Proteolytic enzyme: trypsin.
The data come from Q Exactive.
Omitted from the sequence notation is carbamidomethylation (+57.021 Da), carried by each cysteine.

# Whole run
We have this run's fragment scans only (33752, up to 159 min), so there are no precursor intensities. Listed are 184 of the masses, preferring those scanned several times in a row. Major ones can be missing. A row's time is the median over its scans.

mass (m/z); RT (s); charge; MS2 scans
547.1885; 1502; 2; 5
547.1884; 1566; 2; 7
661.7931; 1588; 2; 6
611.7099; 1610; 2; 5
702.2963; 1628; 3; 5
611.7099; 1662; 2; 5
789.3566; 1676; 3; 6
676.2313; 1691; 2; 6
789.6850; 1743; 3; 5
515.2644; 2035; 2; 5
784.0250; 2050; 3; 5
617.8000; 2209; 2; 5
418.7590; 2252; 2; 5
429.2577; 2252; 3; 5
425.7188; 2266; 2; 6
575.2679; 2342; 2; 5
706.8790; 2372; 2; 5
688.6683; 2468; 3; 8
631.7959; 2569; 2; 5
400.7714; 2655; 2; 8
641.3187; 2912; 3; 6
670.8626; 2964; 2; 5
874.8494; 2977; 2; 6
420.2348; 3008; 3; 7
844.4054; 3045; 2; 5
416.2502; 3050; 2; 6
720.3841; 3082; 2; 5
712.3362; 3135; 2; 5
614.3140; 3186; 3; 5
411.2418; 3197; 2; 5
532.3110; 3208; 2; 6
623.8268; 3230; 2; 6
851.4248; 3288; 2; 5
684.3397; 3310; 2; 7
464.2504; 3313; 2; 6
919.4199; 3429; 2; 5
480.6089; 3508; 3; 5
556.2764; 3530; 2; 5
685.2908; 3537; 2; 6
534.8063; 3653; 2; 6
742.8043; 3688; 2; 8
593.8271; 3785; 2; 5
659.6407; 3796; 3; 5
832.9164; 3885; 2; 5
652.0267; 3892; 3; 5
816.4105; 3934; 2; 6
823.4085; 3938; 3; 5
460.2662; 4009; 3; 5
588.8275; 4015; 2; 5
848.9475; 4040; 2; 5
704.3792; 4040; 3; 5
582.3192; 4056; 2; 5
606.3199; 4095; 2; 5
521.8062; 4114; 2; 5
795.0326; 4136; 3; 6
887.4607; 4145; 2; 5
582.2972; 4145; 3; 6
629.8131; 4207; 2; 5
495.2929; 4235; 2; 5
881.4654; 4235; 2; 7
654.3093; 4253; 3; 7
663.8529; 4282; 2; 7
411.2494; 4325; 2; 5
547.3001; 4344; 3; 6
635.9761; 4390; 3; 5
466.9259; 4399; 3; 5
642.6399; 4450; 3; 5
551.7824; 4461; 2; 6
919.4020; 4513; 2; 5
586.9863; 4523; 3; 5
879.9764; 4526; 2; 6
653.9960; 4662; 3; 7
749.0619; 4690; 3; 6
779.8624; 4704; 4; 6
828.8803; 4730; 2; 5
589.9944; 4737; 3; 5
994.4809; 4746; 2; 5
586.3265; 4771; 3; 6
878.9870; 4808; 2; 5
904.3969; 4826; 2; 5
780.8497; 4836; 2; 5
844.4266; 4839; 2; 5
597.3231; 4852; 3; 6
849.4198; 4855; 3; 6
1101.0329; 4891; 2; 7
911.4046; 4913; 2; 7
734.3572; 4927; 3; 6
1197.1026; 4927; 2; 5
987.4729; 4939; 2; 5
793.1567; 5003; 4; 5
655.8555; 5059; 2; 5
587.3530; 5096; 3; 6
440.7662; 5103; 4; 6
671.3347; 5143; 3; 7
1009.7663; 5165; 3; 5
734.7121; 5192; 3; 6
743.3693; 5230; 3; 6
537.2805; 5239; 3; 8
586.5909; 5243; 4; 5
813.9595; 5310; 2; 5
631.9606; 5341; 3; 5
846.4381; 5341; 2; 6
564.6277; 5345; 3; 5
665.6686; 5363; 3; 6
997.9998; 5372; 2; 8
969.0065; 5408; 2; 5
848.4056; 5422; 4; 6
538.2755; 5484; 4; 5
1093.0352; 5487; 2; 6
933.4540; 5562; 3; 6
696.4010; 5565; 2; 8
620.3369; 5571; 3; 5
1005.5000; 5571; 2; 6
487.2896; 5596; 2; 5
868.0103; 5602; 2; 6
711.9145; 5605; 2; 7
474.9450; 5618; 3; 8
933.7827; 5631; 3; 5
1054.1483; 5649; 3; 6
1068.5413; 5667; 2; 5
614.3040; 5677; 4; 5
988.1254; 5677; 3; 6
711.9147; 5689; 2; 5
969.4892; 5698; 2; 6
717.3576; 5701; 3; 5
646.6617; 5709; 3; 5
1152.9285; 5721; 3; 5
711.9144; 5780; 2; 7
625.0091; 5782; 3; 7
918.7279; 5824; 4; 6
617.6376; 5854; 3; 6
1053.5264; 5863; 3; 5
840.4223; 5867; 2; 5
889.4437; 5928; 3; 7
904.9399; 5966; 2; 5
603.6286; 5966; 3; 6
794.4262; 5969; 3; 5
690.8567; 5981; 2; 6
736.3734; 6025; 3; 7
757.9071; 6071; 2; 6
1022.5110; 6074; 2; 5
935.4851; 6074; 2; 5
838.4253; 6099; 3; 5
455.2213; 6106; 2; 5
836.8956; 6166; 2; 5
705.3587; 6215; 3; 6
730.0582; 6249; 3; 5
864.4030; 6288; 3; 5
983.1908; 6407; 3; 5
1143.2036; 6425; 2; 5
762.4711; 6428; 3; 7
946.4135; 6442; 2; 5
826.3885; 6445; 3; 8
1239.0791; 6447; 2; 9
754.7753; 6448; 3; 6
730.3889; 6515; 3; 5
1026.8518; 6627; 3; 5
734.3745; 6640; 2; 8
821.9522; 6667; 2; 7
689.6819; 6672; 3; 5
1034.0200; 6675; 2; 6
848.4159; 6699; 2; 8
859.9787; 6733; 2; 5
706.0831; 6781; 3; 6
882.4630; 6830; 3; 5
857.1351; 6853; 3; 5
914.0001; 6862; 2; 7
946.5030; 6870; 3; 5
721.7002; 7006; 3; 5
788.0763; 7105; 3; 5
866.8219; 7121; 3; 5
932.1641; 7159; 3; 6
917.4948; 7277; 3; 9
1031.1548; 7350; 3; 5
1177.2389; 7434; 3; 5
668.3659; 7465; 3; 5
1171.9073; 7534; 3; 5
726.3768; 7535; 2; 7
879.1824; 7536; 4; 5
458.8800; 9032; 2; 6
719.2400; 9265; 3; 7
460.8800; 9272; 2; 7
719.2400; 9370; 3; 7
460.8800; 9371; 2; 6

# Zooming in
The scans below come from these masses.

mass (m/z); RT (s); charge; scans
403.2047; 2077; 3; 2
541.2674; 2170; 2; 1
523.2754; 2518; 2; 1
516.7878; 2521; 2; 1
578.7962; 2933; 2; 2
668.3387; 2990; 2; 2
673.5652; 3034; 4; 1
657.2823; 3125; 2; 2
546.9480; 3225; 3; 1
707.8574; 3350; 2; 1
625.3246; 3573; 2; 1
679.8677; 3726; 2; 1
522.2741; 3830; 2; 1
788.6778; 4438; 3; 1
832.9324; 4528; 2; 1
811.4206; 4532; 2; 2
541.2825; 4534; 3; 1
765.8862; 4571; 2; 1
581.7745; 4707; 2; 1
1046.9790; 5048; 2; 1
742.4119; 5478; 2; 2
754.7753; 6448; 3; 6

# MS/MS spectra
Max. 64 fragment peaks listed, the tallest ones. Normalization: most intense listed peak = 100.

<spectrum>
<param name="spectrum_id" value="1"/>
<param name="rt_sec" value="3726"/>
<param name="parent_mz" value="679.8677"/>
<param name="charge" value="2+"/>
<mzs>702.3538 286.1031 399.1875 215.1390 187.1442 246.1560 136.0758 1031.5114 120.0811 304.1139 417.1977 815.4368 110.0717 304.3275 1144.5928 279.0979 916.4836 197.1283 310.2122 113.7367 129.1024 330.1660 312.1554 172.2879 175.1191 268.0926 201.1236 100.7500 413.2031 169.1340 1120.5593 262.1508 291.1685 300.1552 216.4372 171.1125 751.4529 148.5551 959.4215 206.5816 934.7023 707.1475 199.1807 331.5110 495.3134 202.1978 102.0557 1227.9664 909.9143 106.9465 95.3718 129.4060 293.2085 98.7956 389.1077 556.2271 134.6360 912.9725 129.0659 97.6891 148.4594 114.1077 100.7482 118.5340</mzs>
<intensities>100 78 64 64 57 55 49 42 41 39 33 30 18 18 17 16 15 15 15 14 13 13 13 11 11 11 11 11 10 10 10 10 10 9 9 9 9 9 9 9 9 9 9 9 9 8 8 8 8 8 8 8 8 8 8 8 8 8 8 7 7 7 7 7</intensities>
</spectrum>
Peak labels:
175.12  y1
246.16  y2
702.35  y7
815.44  y8
916.48  y9
1031.51  y10
1144.59  y11
215.14  b2
197.13  b2-H2O
310.21  b3-H2O
187.14  a2
312.16  internal-TLD-H2O
330.17  internal-TLD
Best candidate: LTLDTIGVQGDAR (confident)

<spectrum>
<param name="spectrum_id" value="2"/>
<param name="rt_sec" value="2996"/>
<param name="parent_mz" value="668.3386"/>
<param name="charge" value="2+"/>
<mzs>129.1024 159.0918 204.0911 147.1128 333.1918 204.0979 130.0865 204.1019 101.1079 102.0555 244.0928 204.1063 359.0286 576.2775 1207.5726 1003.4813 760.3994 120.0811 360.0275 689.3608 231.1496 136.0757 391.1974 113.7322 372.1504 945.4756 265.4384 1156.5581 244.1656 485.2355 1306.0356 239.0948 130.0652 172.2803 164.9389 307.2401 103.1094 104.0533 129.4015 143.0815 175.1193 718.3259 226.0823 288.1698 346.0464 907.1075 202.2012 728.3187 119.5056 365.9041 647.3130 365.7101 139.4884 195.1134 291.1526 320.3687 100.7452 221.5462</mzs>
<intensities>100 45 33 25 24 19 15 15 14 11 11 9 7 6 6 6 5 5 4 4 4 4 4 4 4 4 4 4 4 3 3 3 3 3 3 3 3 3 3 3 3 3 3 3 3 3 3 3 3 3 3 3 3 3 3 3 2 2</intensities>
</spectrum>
Peak labels:
147.11  y1
333.19  y2
576.28  y4
689.36  y5
945.48  y7
1207.57  y9
391.20  b3
647.31  b5
760.40  b6
1003.48  b8
129.10  y1-H2O
130.09  y1-NH3
101.11  a1
372.15  internal-DQQ
485.24  internal-DQQI
102.06  imm(E)
120.08  imm(F)
159.09  imm(W)
Best candidate: KFDQQINEWK (confident)

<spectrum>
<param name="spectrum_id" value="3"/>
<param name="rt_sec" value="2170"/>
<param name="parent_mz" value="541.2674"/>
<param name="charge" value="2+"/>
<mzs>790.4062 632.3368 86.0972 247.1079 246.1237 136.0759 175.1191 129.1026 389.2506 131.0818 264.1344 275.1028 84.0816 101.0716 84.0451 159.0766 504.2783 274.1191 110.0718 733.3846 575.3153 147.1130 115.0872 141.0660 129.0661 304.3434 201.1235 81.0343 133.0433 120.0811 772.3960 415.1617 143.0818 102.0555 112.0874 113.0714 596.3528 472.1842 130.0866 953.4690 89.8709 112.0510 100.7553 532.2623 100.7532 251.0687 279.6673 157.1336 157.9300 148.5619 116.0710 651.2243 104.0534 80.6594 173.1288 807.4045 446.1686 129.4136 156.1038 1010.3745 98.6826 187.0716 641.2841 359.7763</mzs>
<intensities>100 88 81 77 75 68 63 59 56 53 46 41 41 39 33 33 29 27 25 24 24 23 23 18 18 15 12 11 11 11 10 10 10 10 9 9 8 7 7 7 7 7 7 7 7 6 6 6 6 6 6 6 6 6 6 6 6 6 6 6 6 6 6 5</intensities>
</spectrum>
Peak labels:
175.12  y1
389.25  y3
504.28  y4
575.32  y5
632.34  y6
733.38  y7
790.41  y8
953.47  y9
772.40  y8-H2O
274.12  b2-H2O
275.10  b2-NH3
101.07  a1
264.13  a2
532.26  precursor-H2O 2+
129.07  internal-GA
131.08  internal-GT-CO
141.07  internal-GT-H2O
159.08  internal-GT
187.07  internal-AD
84.05  imm(Q-NH3)
86.10  imm(L/I)
112.09  imm(R-NH3)
136.08  imm(Y)
Best candidate: QYGTGADTLR (confident)

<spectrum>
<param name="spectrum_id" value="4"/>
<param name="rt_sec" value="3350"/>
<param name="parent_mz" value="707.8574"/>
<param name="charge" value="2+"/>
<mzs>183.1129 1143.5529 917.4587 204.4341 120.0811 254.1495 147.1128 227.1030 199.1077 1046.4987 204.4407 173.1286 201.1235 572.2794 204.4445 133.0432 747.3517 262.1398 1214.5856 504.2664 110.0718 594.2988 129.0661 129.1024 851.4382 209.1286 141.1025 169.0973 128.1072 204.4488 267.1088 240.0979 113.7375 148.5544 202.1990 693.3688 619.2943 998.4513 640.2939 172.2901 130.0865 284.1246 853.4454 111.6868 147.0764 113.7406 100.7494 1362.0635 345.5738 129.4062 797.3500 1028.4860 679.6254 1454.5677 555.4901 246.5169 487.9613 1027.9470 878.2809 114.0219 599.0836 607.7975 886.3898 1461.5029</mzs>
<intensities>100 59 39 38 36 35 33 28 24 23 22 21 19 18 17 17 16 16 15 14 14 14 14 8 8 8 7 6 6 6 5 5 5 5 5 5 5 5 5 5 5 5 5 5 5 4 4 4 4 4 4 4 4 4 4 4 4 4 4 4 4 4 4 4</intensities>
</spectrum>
Peak labels:
147.11  y1
262.14  y2
504.27  y4
619.29  y5
747.35  y6
917.46  y8
1046.50  y9
1143.55  y10
572.28  y10 2+
1214.59  y11
607.80  y11 2+
201.12  b2
129.10  y1-H2O
130.09  y1-NH3
1028.49  y9-H2O
183.11  b2-H2O
254.15  b3-H2O
173.13  a2
141.10  internal-AP-CO
169.10  internal-AP
199.11  internal-PE-CO
227.10  internal-PE
284.12  internal-PEG
640.29  internal-PEGLQD
Best candidate: VTAPEGLQDEIDK (confident)

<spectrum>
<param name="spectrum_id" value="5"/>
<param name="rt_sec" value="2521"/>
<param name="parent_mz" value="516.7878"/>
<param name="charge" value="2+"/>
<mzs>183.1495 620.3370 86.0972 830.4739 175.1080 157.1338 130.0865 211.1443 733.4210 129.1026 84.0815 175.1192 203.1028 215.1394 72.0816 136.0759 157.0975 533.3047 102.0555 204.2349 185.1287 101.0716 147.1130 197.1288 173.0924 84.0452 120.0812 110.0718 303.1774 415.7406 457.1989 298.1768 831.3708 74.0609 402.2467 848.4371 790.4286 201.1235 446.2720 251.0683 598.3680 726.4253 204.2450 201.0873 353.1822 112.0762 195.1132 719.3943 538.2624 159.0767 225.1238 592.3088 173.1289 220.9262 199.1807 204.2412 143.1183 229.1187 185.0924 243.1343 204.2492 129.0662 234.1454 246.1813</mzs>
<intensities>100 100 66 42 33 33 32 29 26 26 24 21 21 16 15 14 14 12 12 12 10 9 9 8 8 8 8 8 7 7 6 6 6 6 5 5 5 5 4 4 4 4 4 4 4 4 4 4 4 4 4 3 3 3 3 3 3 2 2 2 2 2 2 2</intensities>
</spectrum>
Peak labels:
175.12  y1
446.27  y4
533.30  y5
620.34  y6
733.42  y7
830.47  y8
415.74  y8 2+
203.10  b2
185.09  b2-H2O
74.06  a1
175.11  a2
298.18  internal-PIS
86.10  imm(L/I)
Best candidate: TTPISSSLAR (probable)

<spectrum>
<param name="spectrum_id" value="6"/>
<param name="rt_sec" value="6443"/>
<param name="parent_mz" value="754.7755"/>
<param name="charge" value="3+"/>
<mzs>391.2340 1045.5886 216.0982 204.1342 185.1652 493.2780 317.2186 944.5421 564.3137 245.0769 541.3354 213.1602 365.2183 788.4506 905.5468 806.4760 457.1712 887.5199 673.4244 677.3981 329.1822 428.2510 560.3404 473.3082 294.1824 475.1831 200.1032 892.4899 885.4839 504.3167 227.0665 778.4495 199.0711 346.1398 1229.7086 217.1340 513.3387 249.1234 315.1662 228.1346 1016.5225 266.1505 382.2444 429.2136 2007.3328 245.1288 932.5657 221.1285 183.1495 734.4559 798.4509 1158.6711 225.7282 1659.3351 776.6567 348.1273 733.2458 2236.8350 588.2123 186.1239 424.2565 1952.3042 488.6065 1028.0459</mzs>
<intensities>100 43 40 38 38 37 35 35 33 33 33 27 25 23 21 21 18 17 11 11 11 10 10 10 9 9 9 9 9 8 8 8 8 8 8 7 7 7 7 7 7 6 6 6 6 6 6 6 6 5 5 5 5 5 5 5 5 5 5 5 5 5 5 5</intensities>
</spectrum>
Peak labels:
204.13  y2
317.22  y3
473.31  y5
560.34  y6
673.42  y7
788.45  y8
887.52  y9
944.54  y10
1045.59  y11
1158.67  y12
1229.71  y13
213.16  b2
428.25  b4
541.34  b5
806.48  b8
905.55  b9
186.12  y2-H2O
185.17  a2
513.34  a5
200.10  internal-QA
216.10  internal-SQ
228.13  internal-VQ
266.15  internal-PPA
315.17  internal-VSQ
329.18  internal-SQL
365.22  internal-PPAV
493.28  internal-PPAVQ
564.31  internal-PPAVQA
Best candidate: LVSQLPPAVQALTGVDLSGVLGK (confident)

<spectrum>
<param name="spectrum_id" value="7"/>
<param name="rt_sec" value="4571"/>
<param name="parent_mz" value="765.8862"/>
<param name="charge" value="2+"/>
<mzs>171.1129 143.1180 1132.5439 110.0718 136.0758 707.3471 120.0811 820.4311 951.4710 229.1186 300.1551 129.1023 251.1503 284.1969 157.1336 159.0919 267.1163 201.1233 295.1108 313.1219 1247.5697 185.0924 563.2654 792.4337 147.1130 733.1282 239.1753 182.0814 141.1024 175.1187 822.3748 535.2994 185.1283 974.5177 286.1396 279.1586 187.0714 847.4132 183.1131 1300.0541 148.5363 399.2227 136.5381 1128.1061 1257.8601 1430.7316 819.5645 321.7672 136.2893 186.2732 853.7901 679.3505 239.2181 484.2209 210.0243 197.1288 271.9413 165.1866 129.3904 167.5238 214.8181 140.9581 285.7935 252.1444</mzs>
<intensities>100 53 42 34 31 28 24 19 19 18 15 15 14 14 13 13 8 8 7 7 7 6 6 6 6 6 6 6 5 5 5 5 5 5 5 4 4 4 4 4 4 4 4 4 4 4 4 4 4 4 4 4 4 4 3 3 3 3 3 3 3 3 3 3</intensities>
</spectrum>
Peak labels:
182.08  y1
313.12  y2
563.27  y4
847.41  y7
1132.54  y10
1247.57  y11
171.11  b2
284.20  b3
399.22  b4
295.11  y2-H2O
707.35  y13-H2O 2+
951.47  b10-NH3
143.12  a2
157.13  internal-AI-CO
185.09  internal-PS
185.13  internal-AI
201.12  internal-ID-CO
229.12  internal-ID
251.15  internal-LH
286.14  internal-PST
300.16  internal-AID
110.07  imm(H)
136.08  imm(Y)
Best candidate: VAIDPSTGNLHIMY (confident)

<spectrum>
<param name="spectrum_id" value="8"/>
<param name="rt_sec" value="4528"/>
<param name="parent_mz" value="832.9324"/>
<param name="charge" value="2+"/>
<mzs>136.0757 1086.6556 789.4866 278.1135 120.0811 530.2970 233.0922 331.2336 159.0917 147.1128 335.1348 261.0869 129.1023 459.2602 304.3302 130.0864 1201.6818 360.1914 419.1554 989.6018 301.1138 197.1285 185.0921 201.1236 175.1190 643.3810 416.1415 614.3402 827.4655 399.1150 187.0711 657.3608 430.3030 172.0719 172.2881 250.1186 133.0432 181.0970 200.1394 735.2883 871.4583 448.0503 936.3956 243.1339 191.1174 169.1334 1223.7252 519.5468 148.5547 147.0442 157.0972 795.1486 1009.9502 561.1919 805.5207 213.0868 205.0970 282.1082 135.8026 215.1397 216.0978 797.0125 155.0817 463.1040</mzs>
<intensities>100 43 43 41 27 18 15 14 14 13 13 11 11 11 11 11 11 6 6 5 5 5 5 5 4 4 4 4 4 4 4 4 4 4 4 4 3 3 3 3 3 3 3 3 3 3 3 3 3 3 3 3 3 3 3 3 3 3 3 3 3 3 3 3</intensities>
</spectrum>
Peak labels:
147.11  y1
331.23  y3
430.30  y4
789.49  y7
989.60  y9
1086.66  y10
1201.68  y11
278.11  b2
335.13  b3
129.10  y1-H2O
130.09  y1-NH3
261.09  b2-NH3
561.19  b5-H2O
250.12  a2
157.10  internal-PS-CO
169.13  internal-PV-CO
172.07  internal-NG
185.09  internal-PS
187.07  internal-GE
197.13  internal-PV
201.12  internal-SL
213.09  internal-DP
301.11  internal-NGE
360.19  internal-PVY
416.14  internal-NGED
459.26  internal-PVYV
530.30  internal-PVYVA
643.38  internal-PVYVAI
657.36  internal-PSLPVY
136.08  imm(Y)
Best candidate: YNGEDPSLPVYVAIK (confident)

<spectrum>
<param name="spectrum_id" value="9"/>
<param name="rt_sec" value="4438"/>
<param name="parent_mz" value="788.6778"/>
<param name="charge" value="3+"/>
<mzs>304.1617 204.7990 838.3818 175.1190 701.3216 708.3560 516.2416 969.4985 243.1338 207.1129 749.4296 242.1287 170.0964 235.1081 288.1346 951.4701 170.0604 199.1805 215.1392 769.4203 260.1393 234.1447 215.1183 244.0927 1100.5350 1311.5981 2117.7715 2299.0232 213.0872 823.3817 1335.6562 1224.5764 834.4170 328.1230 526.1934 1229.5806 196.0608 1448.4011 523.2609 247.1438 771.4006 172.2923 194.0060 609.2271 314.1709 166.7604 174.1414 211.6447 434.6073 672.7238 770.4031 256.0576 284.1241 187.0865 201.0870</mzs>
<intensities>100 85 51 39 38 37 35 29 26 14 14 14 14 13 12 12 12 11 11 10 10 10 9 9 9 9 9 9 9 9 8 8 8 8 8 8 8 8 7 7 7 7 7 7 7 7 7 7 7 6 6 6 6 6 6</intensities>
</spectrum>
Peak labels:
175.12  y1
304.16  y2
516.24  y4
701.32  y6
838.38  y7
951.47  y8
1224.58  y10
1311.60  y11
288.13  b2
260.14  a2
Best candidate: WTDGTDVDYSSWLHGQPDER (probable)

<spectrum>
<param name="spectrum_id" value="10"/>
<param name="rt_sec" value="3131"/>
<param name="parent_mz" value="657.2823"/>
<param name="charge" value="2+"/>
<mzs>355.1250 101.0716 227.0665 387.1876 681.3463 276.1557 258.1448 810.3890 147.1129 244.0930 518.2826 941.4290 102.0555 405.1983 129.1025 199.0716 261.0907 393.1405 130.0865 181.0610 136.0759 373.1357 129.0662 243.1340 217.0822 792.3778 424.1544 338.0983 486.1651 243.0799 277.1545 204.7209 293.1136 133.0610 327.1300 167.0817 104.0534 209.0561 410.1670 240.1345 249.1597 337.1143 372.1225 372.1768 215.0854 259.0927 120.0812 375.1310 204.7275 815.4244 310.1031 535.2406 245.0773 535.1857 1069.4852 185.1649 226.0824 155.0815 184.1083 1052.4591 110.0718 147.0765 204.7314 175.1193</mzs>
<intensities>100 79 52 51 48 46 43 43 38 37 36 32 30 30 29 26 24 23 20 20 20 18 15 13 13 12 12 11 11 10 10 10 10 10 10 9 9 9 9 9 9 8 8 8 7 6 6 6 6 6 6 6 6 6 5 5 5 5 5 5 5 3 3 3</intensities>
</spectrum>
Peak labels:
147.11  y1
276.16  y2
405.20  y3
518.28  y4
681.35  y5
810.39  y6
941.43  y7
1069.49  y8
245.08  b2
373.14  b3
129.10  y1-H2O
130.09  y1-NH3
258.14  y2-H2O
387.19  y3-H2O
792.38  y6-H2O
1052.46  y8-NH3
227.07  b2-H2O
355.13  b3-H2O
486.17  b4-H2O
102.06  a1
217.08  a2
243.08  internal-ME-H2O
243.13  internal-LE
244.09  internal-DQ
249.16  internal-YL-CO
259.09  internal-EE
261.09  internal-ME
277.15  internal-YL
293.11  internal-EY
372.18  internal-LEE
375.13  internal-DQM
424.15  internal-MEY
535.24  internal-EYLE
101.07  imm(Q)
104.05  imm(M)
136.08  imm(Y)
Best candidate: EDQMEYLEEK (confident)

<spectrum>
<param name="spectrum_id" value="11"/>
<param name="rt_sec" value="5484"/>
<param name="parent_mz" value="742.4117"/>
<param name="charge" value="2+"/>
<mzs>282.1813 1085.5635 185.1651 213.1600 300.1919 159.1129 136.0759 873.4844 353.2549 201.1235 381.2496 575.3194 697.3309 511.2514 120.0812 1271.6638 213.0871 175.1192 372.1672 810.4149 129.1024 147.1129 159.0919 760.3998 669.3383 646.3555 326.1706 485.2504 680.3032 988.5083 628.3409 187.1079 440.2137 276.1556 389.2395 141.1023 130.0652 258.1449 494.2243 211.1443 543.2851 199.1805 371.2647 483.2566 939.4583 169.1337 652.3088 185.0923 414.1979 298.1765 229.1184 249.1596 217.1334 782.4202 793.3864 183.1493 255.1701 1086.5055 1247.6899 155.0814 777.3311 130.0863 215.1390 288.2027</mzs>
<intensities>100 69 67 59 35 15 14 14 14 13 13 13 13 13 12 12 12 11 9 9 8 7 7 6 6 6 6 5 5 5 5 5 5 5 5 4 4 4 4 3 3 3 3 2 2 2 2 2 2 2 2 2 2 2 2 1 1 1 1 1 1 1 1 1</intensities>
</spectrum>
Peak labels:
147.11  y1
276.16  y2
389.24  y3
575.32  y4
646.36  y5
760.40  y6
873.48  y7
988.51  y8
1085.56  y9
543.29  y9 2+
1271.66  y11
213.16  b2
300.19  b3
129.10  y1-H2O
130.09  y1-NH3
258.14  y2-H2O
628.34  y5-H2O
282.18  b3-H2O
381.25  b4-H2O
185.17  a2
159.11  internal-SV-CO
185.09  internal-PD-CO
187.11  internal-SV
201.12  internal-LS
213.09  internal-PD
229.12  internal-DI
326.17  internal-PDI
372.17  internal-NAW
414.20  internal-DINA
440.21  internal-PDIN
485.25  internal-INAW
511.25  internal-PDINA
697.33  internal-PDINAW
159.09  imm(W)
Best candidate: VLSVPDINAWIEK (confident)

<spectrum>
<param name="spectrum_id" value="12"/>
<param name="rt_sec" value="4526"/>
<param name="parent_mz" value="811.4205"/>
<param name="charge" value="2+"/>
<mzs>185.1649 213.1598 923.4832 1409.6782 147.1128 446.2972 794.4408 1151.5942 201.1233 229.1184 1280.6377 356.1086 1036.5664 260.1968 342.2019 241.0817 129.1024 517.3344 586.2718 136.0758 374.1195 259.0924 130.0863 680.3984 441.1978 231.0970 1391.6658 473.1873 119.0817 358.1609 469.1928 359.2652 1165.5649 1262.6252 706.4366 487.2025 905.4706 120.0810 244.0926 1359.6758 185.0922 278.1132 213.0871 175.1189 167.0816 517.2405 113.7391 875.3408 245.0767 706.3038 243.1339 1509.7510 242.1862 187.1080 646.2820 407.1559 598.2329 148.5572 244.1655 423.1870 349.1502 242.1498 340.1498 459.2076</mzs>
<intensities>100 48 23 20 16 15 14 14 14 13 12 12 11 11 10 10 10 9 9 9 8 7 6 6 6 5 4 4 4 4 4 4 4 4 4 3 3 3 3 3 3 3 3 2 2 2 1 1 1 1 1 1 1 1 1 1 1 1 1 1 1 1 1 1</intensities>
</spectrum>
Peak labels:
147.11  y1
260.20  y2
359.27  y3
446.30  y4
517.33  y5
680.40  y6
794.44  y7
923.48  y8
1036.57  y9
1151.59  y10
1280.64  y11
1409.68  y12
213.16  b2
342.20  b3
586.27  b5
129.10  y1-H2O
130.09  y1-NH3
242.19  y2-H2O
905.47  y8-H2O
1262.63  y11-H2O
1391.67  y12-H2O
185.16  a2
187.11  internal-SV
201.12  internal-VE-CO
229.12  internal-VE
231.10  internal-EE-CO
241.08  internal-EE-H2O
243.13  internal-IE
244.09  internal-EN
245.08  internal-ED
259.09  internal-EE
278.11  internal-NY
340.15  internal-VEE-H2O
349.15  internal-NYA
356.11  internal-EED-H2O
358.16  internal-VEE
374.12  internal-EED
407.16  internal-ENY
473.19  internal-VEED
487.20  internal-EEDI
136.08  imm(Y)
Best candidate: IVEEDIENYASVIK (confident)

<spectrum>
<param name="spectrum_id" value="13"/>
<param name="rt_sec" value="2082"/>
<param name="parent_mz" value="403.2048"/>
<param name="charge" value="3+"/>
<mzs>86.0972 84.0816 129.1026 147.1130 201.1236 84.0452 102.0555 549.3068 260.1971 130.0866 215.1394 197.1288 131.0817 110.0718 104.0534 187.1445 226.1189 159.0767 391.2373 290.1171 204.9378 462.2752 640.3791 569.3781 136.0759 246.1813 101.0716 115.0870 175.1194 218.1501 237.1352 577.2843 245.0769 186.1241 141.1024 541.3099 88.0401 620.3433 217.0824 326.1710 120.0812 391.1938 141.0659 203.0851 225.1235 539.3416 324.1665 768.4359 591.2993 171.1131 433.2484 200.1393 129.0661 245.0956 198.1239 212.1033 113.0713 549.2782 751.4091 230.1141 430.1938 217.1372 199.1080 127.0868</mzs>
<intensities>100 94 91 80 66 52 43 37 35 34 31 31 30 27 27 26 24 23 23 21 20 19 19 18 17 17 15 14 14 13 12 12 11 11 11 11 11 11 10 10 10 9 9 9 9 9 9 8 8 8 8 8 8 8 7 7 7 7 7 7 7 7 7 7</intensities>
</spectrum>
Peak labels:
147.11  y1
260.20  y2
391.24  y3
462.28  y4
549.31  y5
620.34  y6
186.12  b2
430.19  b4
129.10  y1-H2O
130.09  y1-NH3
212.10  internal-ASA-H2O
230.11  internal-ASA
290.12  internal-SAM
84.05  imm(E-H2O)
84.08  imm(K-NH3)
86.10  imm(L/I)
88.04  imm(D)
102.06  imm(E)
104.05  imm(M)
Best candidate: GKDEASASAMLK (confident)

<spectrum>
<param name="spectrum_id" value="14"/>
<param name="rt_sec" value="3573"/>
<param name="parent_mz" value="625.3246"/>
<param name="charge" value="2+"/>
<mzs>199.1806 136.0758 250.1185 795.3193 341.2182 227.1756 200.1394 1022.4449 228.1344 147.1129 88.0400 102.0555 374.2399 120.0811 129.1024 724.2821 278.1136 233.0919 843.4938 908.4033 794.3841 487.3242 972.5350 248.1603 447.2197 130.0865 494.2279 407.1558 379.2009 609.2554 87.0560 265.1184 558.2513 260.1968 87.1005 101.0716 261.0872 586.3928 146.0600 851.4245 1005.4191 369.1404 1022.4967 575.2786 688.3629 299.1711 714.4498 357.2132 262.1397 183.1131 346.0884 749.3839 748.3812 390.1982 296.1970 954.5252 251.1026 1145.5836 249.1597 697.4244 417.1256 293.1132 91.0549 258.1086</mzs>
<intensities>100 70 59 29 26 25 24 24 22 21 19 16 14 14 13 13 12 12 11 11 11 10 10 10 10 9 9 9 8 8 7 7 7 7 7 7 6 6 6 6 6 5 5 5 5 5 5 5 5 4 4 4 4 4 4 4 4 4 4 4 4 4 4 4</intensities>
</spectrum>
Peak labels:
147.11  y1
260.20  y2
374.24  y3
487.32  y4
586.39  y5
714.45  y6
843.49  y7
972.54  y8
278.11  b2
407.16  b3
129.10  y1-H2O
130.09  y1-NH3
357.21  y3-NH3
697.42  y6-NH3
954.53  y8-H2O
261.09  b2-NH3
87.06  a1
250.12  a2
101.07  imm(Q)
102.06  imm(E)
136.08  imm(Y)
Best candidate: NYEEQVINLK (confident)
Probably co-isolated: LINLADDDMTK, 2+, precursor 624.81. Ions: b2 227.18, y2 248.16, b3 341.22, y3 379.20, y4 494.23, y5 609.26, y6 724.28, y7 795.32, y8 908.40, y9 1022.44

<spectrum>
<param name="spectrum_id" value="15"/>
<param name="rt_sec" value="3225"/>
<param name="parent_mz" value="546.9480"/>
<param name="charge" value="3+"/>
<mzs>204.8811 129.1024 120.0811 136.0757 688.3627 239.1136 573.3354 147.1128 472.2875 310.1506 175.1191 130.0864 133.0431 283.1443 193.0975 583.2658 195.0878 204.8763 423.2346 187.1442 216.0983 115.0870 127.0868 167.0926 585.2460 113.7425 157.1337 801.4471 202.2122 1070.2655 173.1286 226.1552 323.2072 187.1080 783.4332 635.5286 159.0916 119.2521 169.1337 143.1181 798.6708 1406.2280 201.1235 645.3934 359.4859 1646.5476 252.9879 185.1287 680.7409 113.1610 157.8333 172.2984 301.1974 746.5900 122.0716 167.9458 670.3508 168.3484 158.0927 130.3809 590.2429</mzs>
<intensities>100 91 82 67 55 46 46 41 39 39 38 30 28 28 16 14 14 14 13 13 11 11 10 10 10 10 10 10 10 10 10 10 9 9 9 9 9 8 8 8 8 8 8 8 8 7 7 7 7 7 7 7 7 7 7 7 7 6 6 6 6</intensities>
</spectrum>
Peak labels:
175.12  y1
472.29  y4
573.34  y5
688.36  y6
801.45  y7
239.11  b2
310.15  b3
423.23  b4
583.27  b5
158.09  y1-NH3
670.35  y6-H2O
783.43  y7-H2O
133.04  imm(C(cam))
Best candidate: THAICPGTIDTPSLR (confident)

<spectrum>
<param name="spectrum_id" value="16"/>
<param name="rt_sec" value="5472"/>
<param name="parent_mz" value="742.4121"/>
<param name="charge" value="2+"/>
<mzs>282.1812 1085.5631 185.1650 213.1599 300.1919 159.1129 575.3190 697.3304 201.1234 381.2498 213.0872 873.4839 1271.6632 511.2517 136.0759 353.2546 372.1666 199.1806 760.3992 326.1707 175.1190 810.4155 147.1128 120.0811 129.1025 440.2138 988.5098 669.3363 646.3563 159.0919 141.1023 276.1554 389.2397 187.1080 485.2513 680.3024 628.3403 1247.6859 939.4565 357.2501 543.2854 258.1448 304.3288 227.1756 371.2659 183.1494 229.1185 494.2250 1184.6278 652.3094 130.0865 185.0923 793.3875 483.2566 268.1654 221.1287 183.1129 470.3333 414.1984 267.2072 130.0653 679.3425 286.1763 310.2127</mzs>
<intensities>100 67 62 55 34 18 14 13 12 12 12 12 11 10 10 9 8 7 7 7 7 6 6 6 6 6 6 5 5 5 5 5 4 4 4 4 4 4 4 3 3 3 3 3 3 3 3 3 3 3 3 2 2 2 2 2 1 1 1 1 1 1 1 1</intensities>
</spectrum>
The same precursor as scan 11 and at about the same time. Recurring here: that scan's y4, y5, y6, y7, y8, y9, y9 2+ and y11.
Peak labels:
147.11  y1
276.16  y2
389.24  y3
575.32  y4
646.36  y5
760.40  y6
873.48  y7
988.51  y8
1085.56  y9
543.29  y9 2+
1184.63  y10
1271.66  y11
213.16  b2
300.19  b3
129.10  y1-H2O
130.09  y1-NH3
258.14  y2-H2O
628.34  y5-H2O
282.18  b3-H2O
381.25  b4-H2O
185.17  a2
159.11  internal-SV-CO
183.11  internal-LS-H2O
185.09  internal-PD-CO
187.11  internal-SV
201.12  internal-LS
213.09  internal-PD
229.12  internal-DI
326.17  internal-PDI
372.17  internal-NAW
414.20  internal-DINA
440.21  internal-PDIN
485.25  internal-INAW
511.25  internal-PDINA
697.33  internal-PDINAW
159.09  imm(W)
Best candidate: VLSVPDINAWIEK (confident)

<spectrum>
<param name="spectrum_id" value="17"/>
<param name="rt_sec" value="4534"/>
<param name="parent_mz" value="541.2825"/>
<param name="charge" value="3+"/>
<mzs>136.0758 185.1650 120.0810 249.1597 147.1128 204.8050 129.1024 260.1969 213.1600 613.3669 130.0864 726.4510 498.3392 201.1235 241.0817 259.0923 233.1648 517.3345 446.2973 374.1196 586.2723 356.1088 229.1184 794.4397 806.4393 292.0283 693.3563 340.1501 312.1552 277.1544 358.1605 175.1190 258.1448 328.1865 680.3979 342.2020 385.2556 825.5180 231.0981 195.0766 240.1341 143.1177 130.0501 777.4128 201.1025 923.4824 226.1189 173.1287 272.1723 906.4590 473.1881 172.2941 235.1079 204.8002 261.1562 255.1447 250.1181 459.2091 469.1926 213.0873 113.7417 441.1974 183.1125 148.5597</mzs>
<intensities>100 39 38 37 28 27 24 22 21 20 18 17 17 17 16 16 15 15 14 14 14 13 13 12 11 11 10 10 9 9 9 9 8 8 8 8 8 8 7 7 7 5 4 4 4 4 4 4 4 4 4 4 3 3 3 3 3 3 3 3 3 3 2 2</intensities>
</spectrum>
The same neutral mass as scan 12, in a different charge state and at about the same time. Shared peaks include scan 12's b5, y1, y2, y4, y5, y6, y7 and y8.
Peak labels:
147.11  y1
260.20  y2
446.30  y4
517.33  y5
680.40  y6
794.44  y7
923.48  y8
213.16  b2
342.20  b3
586.27  b5
129.10  y1-H2O
130.09  y1-NH3
777.41  y7-NH3
906.46  y8-NH3
185.17  a2
240.13  internal-ASV-H2O
258.14  internal-ASV
340.15  internal-VEE-H2O
356.11  internal-EED-H2O
358.16  internal-VEE
374.12  internal-EED
473.19  internal-VEED
136.08  imm(Y)
Best candidate: IVEEDIENYASVIK (confident)

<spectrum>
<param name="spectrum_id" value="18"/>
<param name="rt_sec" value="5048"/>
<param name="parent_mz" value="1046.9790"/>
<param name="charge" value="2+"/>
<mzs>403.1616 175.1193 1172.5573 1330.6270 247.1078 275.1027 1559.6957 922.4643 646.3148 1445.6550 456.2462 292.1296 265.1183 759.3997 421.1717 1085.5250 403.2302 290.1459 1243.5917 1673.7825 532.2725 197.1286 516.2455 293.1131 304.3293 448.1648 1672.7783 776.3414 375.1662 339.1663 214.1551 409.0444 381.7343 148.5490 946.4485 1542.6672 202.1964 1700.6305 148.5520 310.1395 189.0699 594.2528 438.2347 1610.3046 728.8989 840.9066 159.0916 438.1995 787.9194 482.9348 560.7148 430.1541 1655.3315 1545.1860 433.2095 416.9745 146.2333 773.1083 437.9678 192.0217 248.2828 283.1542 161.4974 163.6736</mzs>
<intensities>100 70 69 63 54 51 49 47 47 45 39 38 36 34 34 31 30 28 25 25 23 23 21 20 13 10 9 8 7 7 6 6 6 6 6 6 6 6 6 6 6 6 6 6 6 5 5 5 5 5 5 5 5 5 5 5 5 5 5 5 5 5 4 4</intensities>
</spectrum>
Peak labels:
175.12  y1
290.15  y2
403.23  y3
532.27  y4
646.31  y5
759.40  y6
922.46  y7
1085.53  y8
1172.56  y9
1243.59  y10
1330.63  y11
1445.66  y12
1559.70  y13
1672.78  y14
293.11  b2
421.17  b3
1542.67  y13-NH3
275.10  b2-H2O
403.16  b3-H2O
516.25  b4-H2O
265.12  a2
292.13  internal-YQ
Best candidate: EYQLNDSASYYLNELDR (confident)

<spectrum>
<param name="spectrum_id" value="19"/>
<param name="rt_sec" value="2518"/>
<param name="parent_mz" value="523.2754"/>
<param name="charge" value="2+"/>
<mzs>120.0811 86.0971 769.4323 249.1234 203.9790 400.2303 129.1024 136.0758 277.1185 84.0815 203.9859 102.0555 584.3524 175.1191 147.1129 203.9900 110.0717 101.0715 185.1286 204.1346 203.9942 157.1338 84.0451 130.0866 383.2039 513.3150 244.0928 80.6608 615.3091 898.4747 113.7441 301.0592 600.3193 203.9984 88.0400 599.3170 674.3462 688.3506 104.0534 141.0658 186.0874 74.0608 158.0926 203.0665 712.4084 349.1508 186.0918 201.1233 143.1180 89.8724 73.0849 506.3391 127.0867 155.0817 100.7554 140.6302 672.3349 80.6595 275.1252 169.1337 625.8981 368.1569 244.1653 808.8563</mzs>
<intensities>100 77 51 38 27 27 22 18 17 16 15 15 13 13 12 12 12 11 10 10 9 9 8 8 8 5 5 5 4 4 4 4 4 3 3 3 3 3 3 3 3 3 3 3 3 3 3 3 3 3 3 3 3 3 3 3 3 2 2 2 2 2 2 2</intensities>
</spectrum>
Peak labels:
175.12  y1
400.23  y3
513.32  y4
584.35  y5
712.41  y7
769.43  y8
898.47  y9
277.12  b2
158.09  y1-NH3
383.20  y3-NH3
249.12  a2
157.13  internal-AI-CO
185.13  internal-AI
186.09  internal-GGA
244.09  internal-EGG
84.05  imm(E-H2O)
86.10  imm(L/I)
101.07  imm(Q)
102.06  imm(E)
120.08  imm(F)
Best candidate: FEGGAAIPQR (confident)

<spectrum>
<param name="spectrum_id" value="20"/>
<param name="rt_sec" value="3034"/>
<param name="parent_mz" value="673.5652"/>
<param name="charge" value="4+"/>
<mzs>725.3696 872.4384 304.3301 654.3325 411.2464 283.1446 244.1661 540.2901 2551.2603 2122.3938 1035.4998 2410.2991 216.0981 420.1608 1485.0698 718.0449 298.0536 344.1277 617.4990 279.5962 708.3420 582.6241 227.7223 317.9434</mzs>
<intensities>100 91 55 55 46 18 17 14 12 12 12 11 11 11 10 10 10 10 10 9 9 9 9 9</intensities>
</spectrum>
Peak labels:
411.25  y3
540.29  y4
654.33  y5
725.37  y6
872.44  y7
1035.50  y8
708.34  y6-NH3
Best candidate: AREELEARDEEEQAYFANEHVR (probable)

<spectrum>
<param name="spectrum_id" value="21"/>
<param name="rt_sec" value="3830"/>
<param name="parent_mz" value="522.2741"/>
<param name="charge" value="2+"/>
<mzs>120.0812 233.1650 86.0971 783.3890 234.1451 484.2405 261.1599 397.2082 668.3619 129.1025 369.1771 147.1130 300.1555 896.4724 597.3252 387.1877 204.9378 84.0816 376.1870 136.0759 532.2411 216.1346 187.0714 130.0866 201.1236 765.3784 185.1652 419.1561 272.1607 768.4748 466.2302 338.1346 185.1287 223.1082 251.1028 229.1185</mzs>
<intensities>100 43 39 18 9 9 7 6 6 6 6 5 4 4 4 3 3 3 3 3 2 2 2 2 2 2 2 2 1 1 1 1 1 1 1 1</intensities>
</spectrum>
Peak labels:
147.11  y1
234.15  y2
397.21  y3
484.24  y4
597.33  y5
668.36  y6
783.39  y7
896.47  y8
261.16  b2
376.19  b3
129.10  y1-H2O
130.09  y1-NH3
216.13  y2-H2O
466.23  y4-H2O
765.38  y7-H2O
233.17  a2
185.13  internal-AL
187.07  internal-DA
201.12  internal-LS
223.11  internal-SY-CO
229.12  internal-LD
251.10  internal-SY
272.16  internal-ALS
300.16  internal-LDA
338.13  internal-SYS
387.19  internal-DALS
84.08  imm(K-NH3)
86.10  imm(L/I)
120.08  imm(F)
136.08  imm(Y)
Best candidate: FLDALSYSK (confident)

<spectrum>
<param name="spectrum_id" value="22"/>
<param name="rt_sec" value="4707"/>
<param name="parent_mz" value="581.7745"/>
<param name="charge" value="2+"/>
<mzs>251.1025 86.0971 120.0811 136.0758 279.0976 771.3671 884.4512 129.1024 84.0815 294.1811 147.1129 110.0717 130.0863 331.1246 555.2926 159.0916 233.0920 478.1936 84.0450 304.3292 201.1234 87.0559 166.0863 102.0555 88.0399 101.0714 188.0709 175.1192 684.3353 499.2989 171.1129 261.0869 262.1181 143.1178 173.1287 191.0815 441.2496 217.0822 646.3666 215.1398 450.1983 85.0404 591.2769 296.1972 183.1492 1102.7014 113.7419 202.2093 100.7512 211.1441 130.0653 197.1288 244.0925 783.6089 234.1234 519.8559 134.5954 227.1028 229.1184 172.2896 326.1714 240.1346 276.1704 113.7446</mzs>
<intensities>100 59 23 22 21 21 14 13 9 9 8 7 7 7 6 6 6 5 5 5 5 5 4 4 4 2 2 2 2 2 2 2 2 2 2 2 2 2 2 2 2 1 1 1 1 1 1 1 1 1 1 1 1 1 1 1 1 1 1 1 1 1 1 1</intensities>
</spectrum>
Peak labels:
147.11  y1
294.18  y2
441.25  y3
555.29  y4
684.34  y5
771.37  y6
884.45  y7
279.10  b2
129.10  y1-H2O
130.09  y1-NH3
276.17  y2-H2O
261.09  b2-H2O
88.04  a1
251.10  a2
173.13  internal-LS-CO
201.12  internal-LS
217.08  internal-SE
234.12  internal-NF-CO
244.09  internal-EN
262.12  internal-NF
331.12  internal-SEN
478.19  internal-SENF
84.05  imm(E-H2O)
84.08  imm(K-NH3)
86.10  imm(L/I)
87.06  imm(N)
102.06  imm(E)
120.08  imm(F)
136.08  imm(Y)
Best candidate: DYLSENFFK (confident)

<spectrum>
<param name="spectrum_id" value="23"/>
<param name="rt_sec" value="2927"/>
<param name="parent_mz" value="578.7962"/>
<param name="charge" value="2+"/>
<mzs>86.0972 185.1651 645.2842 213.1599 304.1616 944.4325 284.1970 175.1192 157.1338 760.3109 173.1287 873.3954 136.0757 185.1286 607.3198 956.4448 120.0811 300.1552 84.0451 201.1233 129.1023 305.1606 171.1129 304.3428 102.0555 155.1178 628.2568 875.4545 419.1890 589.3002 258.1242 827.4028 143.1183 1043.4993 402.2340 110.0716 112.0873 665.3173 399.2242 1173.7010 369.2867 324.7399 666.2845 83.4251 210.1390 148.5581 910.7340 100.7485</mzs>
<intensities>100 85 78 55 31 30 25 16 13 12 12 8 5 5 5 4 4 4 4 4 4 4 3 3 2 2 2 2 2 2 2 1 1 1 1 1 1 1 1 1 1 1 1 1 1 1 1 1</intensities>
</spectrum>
Peak labels:
175.12  y1
304.16  y2
419.19  y3
645.28  y5
760.31  y6
873.40  y7
944.43  y8
1043.50  y9
213.16  b2
284.20  b3
628.26  y5-NH3
185.17  a2
143.12  internal-VA-CO
157.13  internal-AI-CO
171.11  internal-VA
185.13  internal-AI
300.16  internal-AID
399.22  internal-VAID
84.05  imm(E-H2O)
86.10  imm(L/I)
102.06  imm(E)
112.09  imm(R-NH3)
Best candidate: IVAIDPEDER (confident)

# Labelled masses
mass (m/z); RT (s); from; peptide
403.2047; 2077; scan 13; GKDEASASAMLK
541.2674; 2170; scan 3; QYGTGADTLR
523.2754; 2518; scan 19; FEGGAAIPQR
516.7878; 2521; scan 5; TTPISSSLAR
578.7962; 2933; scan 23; IVAIDPEDER
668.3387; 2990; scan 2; KFDQQINEWK
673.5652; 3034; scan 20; AREELEARDEEEQAYFANEHVR
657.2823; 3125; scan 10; EDQMEYLEEK
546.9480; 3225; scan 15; THAICPGTIDTPSLR
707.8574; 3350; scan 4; VTAPEGLQDEIDK
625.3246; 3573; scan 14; NYEEQVINLK
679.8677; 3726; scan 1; LTLDTIGVQGDAR
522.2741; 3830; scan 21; FLDALSYSK
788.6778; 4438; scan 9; WTDGTDVDYSSWLHGQPDER
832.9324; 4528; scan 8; YNGEDPSLPVYVAIK
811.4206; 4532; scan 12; IVEEDIENYASVIK
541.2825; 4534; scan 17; IVEEDIENYASVIK
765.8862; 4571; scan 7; VAIDPSTGNLHIMY
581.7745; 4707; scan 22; DYLSENFFK
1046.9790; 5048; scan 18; EYQLNDSASYYLNELDR
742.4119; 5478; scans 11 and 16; VLSVPDINAWIEK
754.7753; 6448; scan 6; LVSQLPPAVQALTGVDLSGVLGK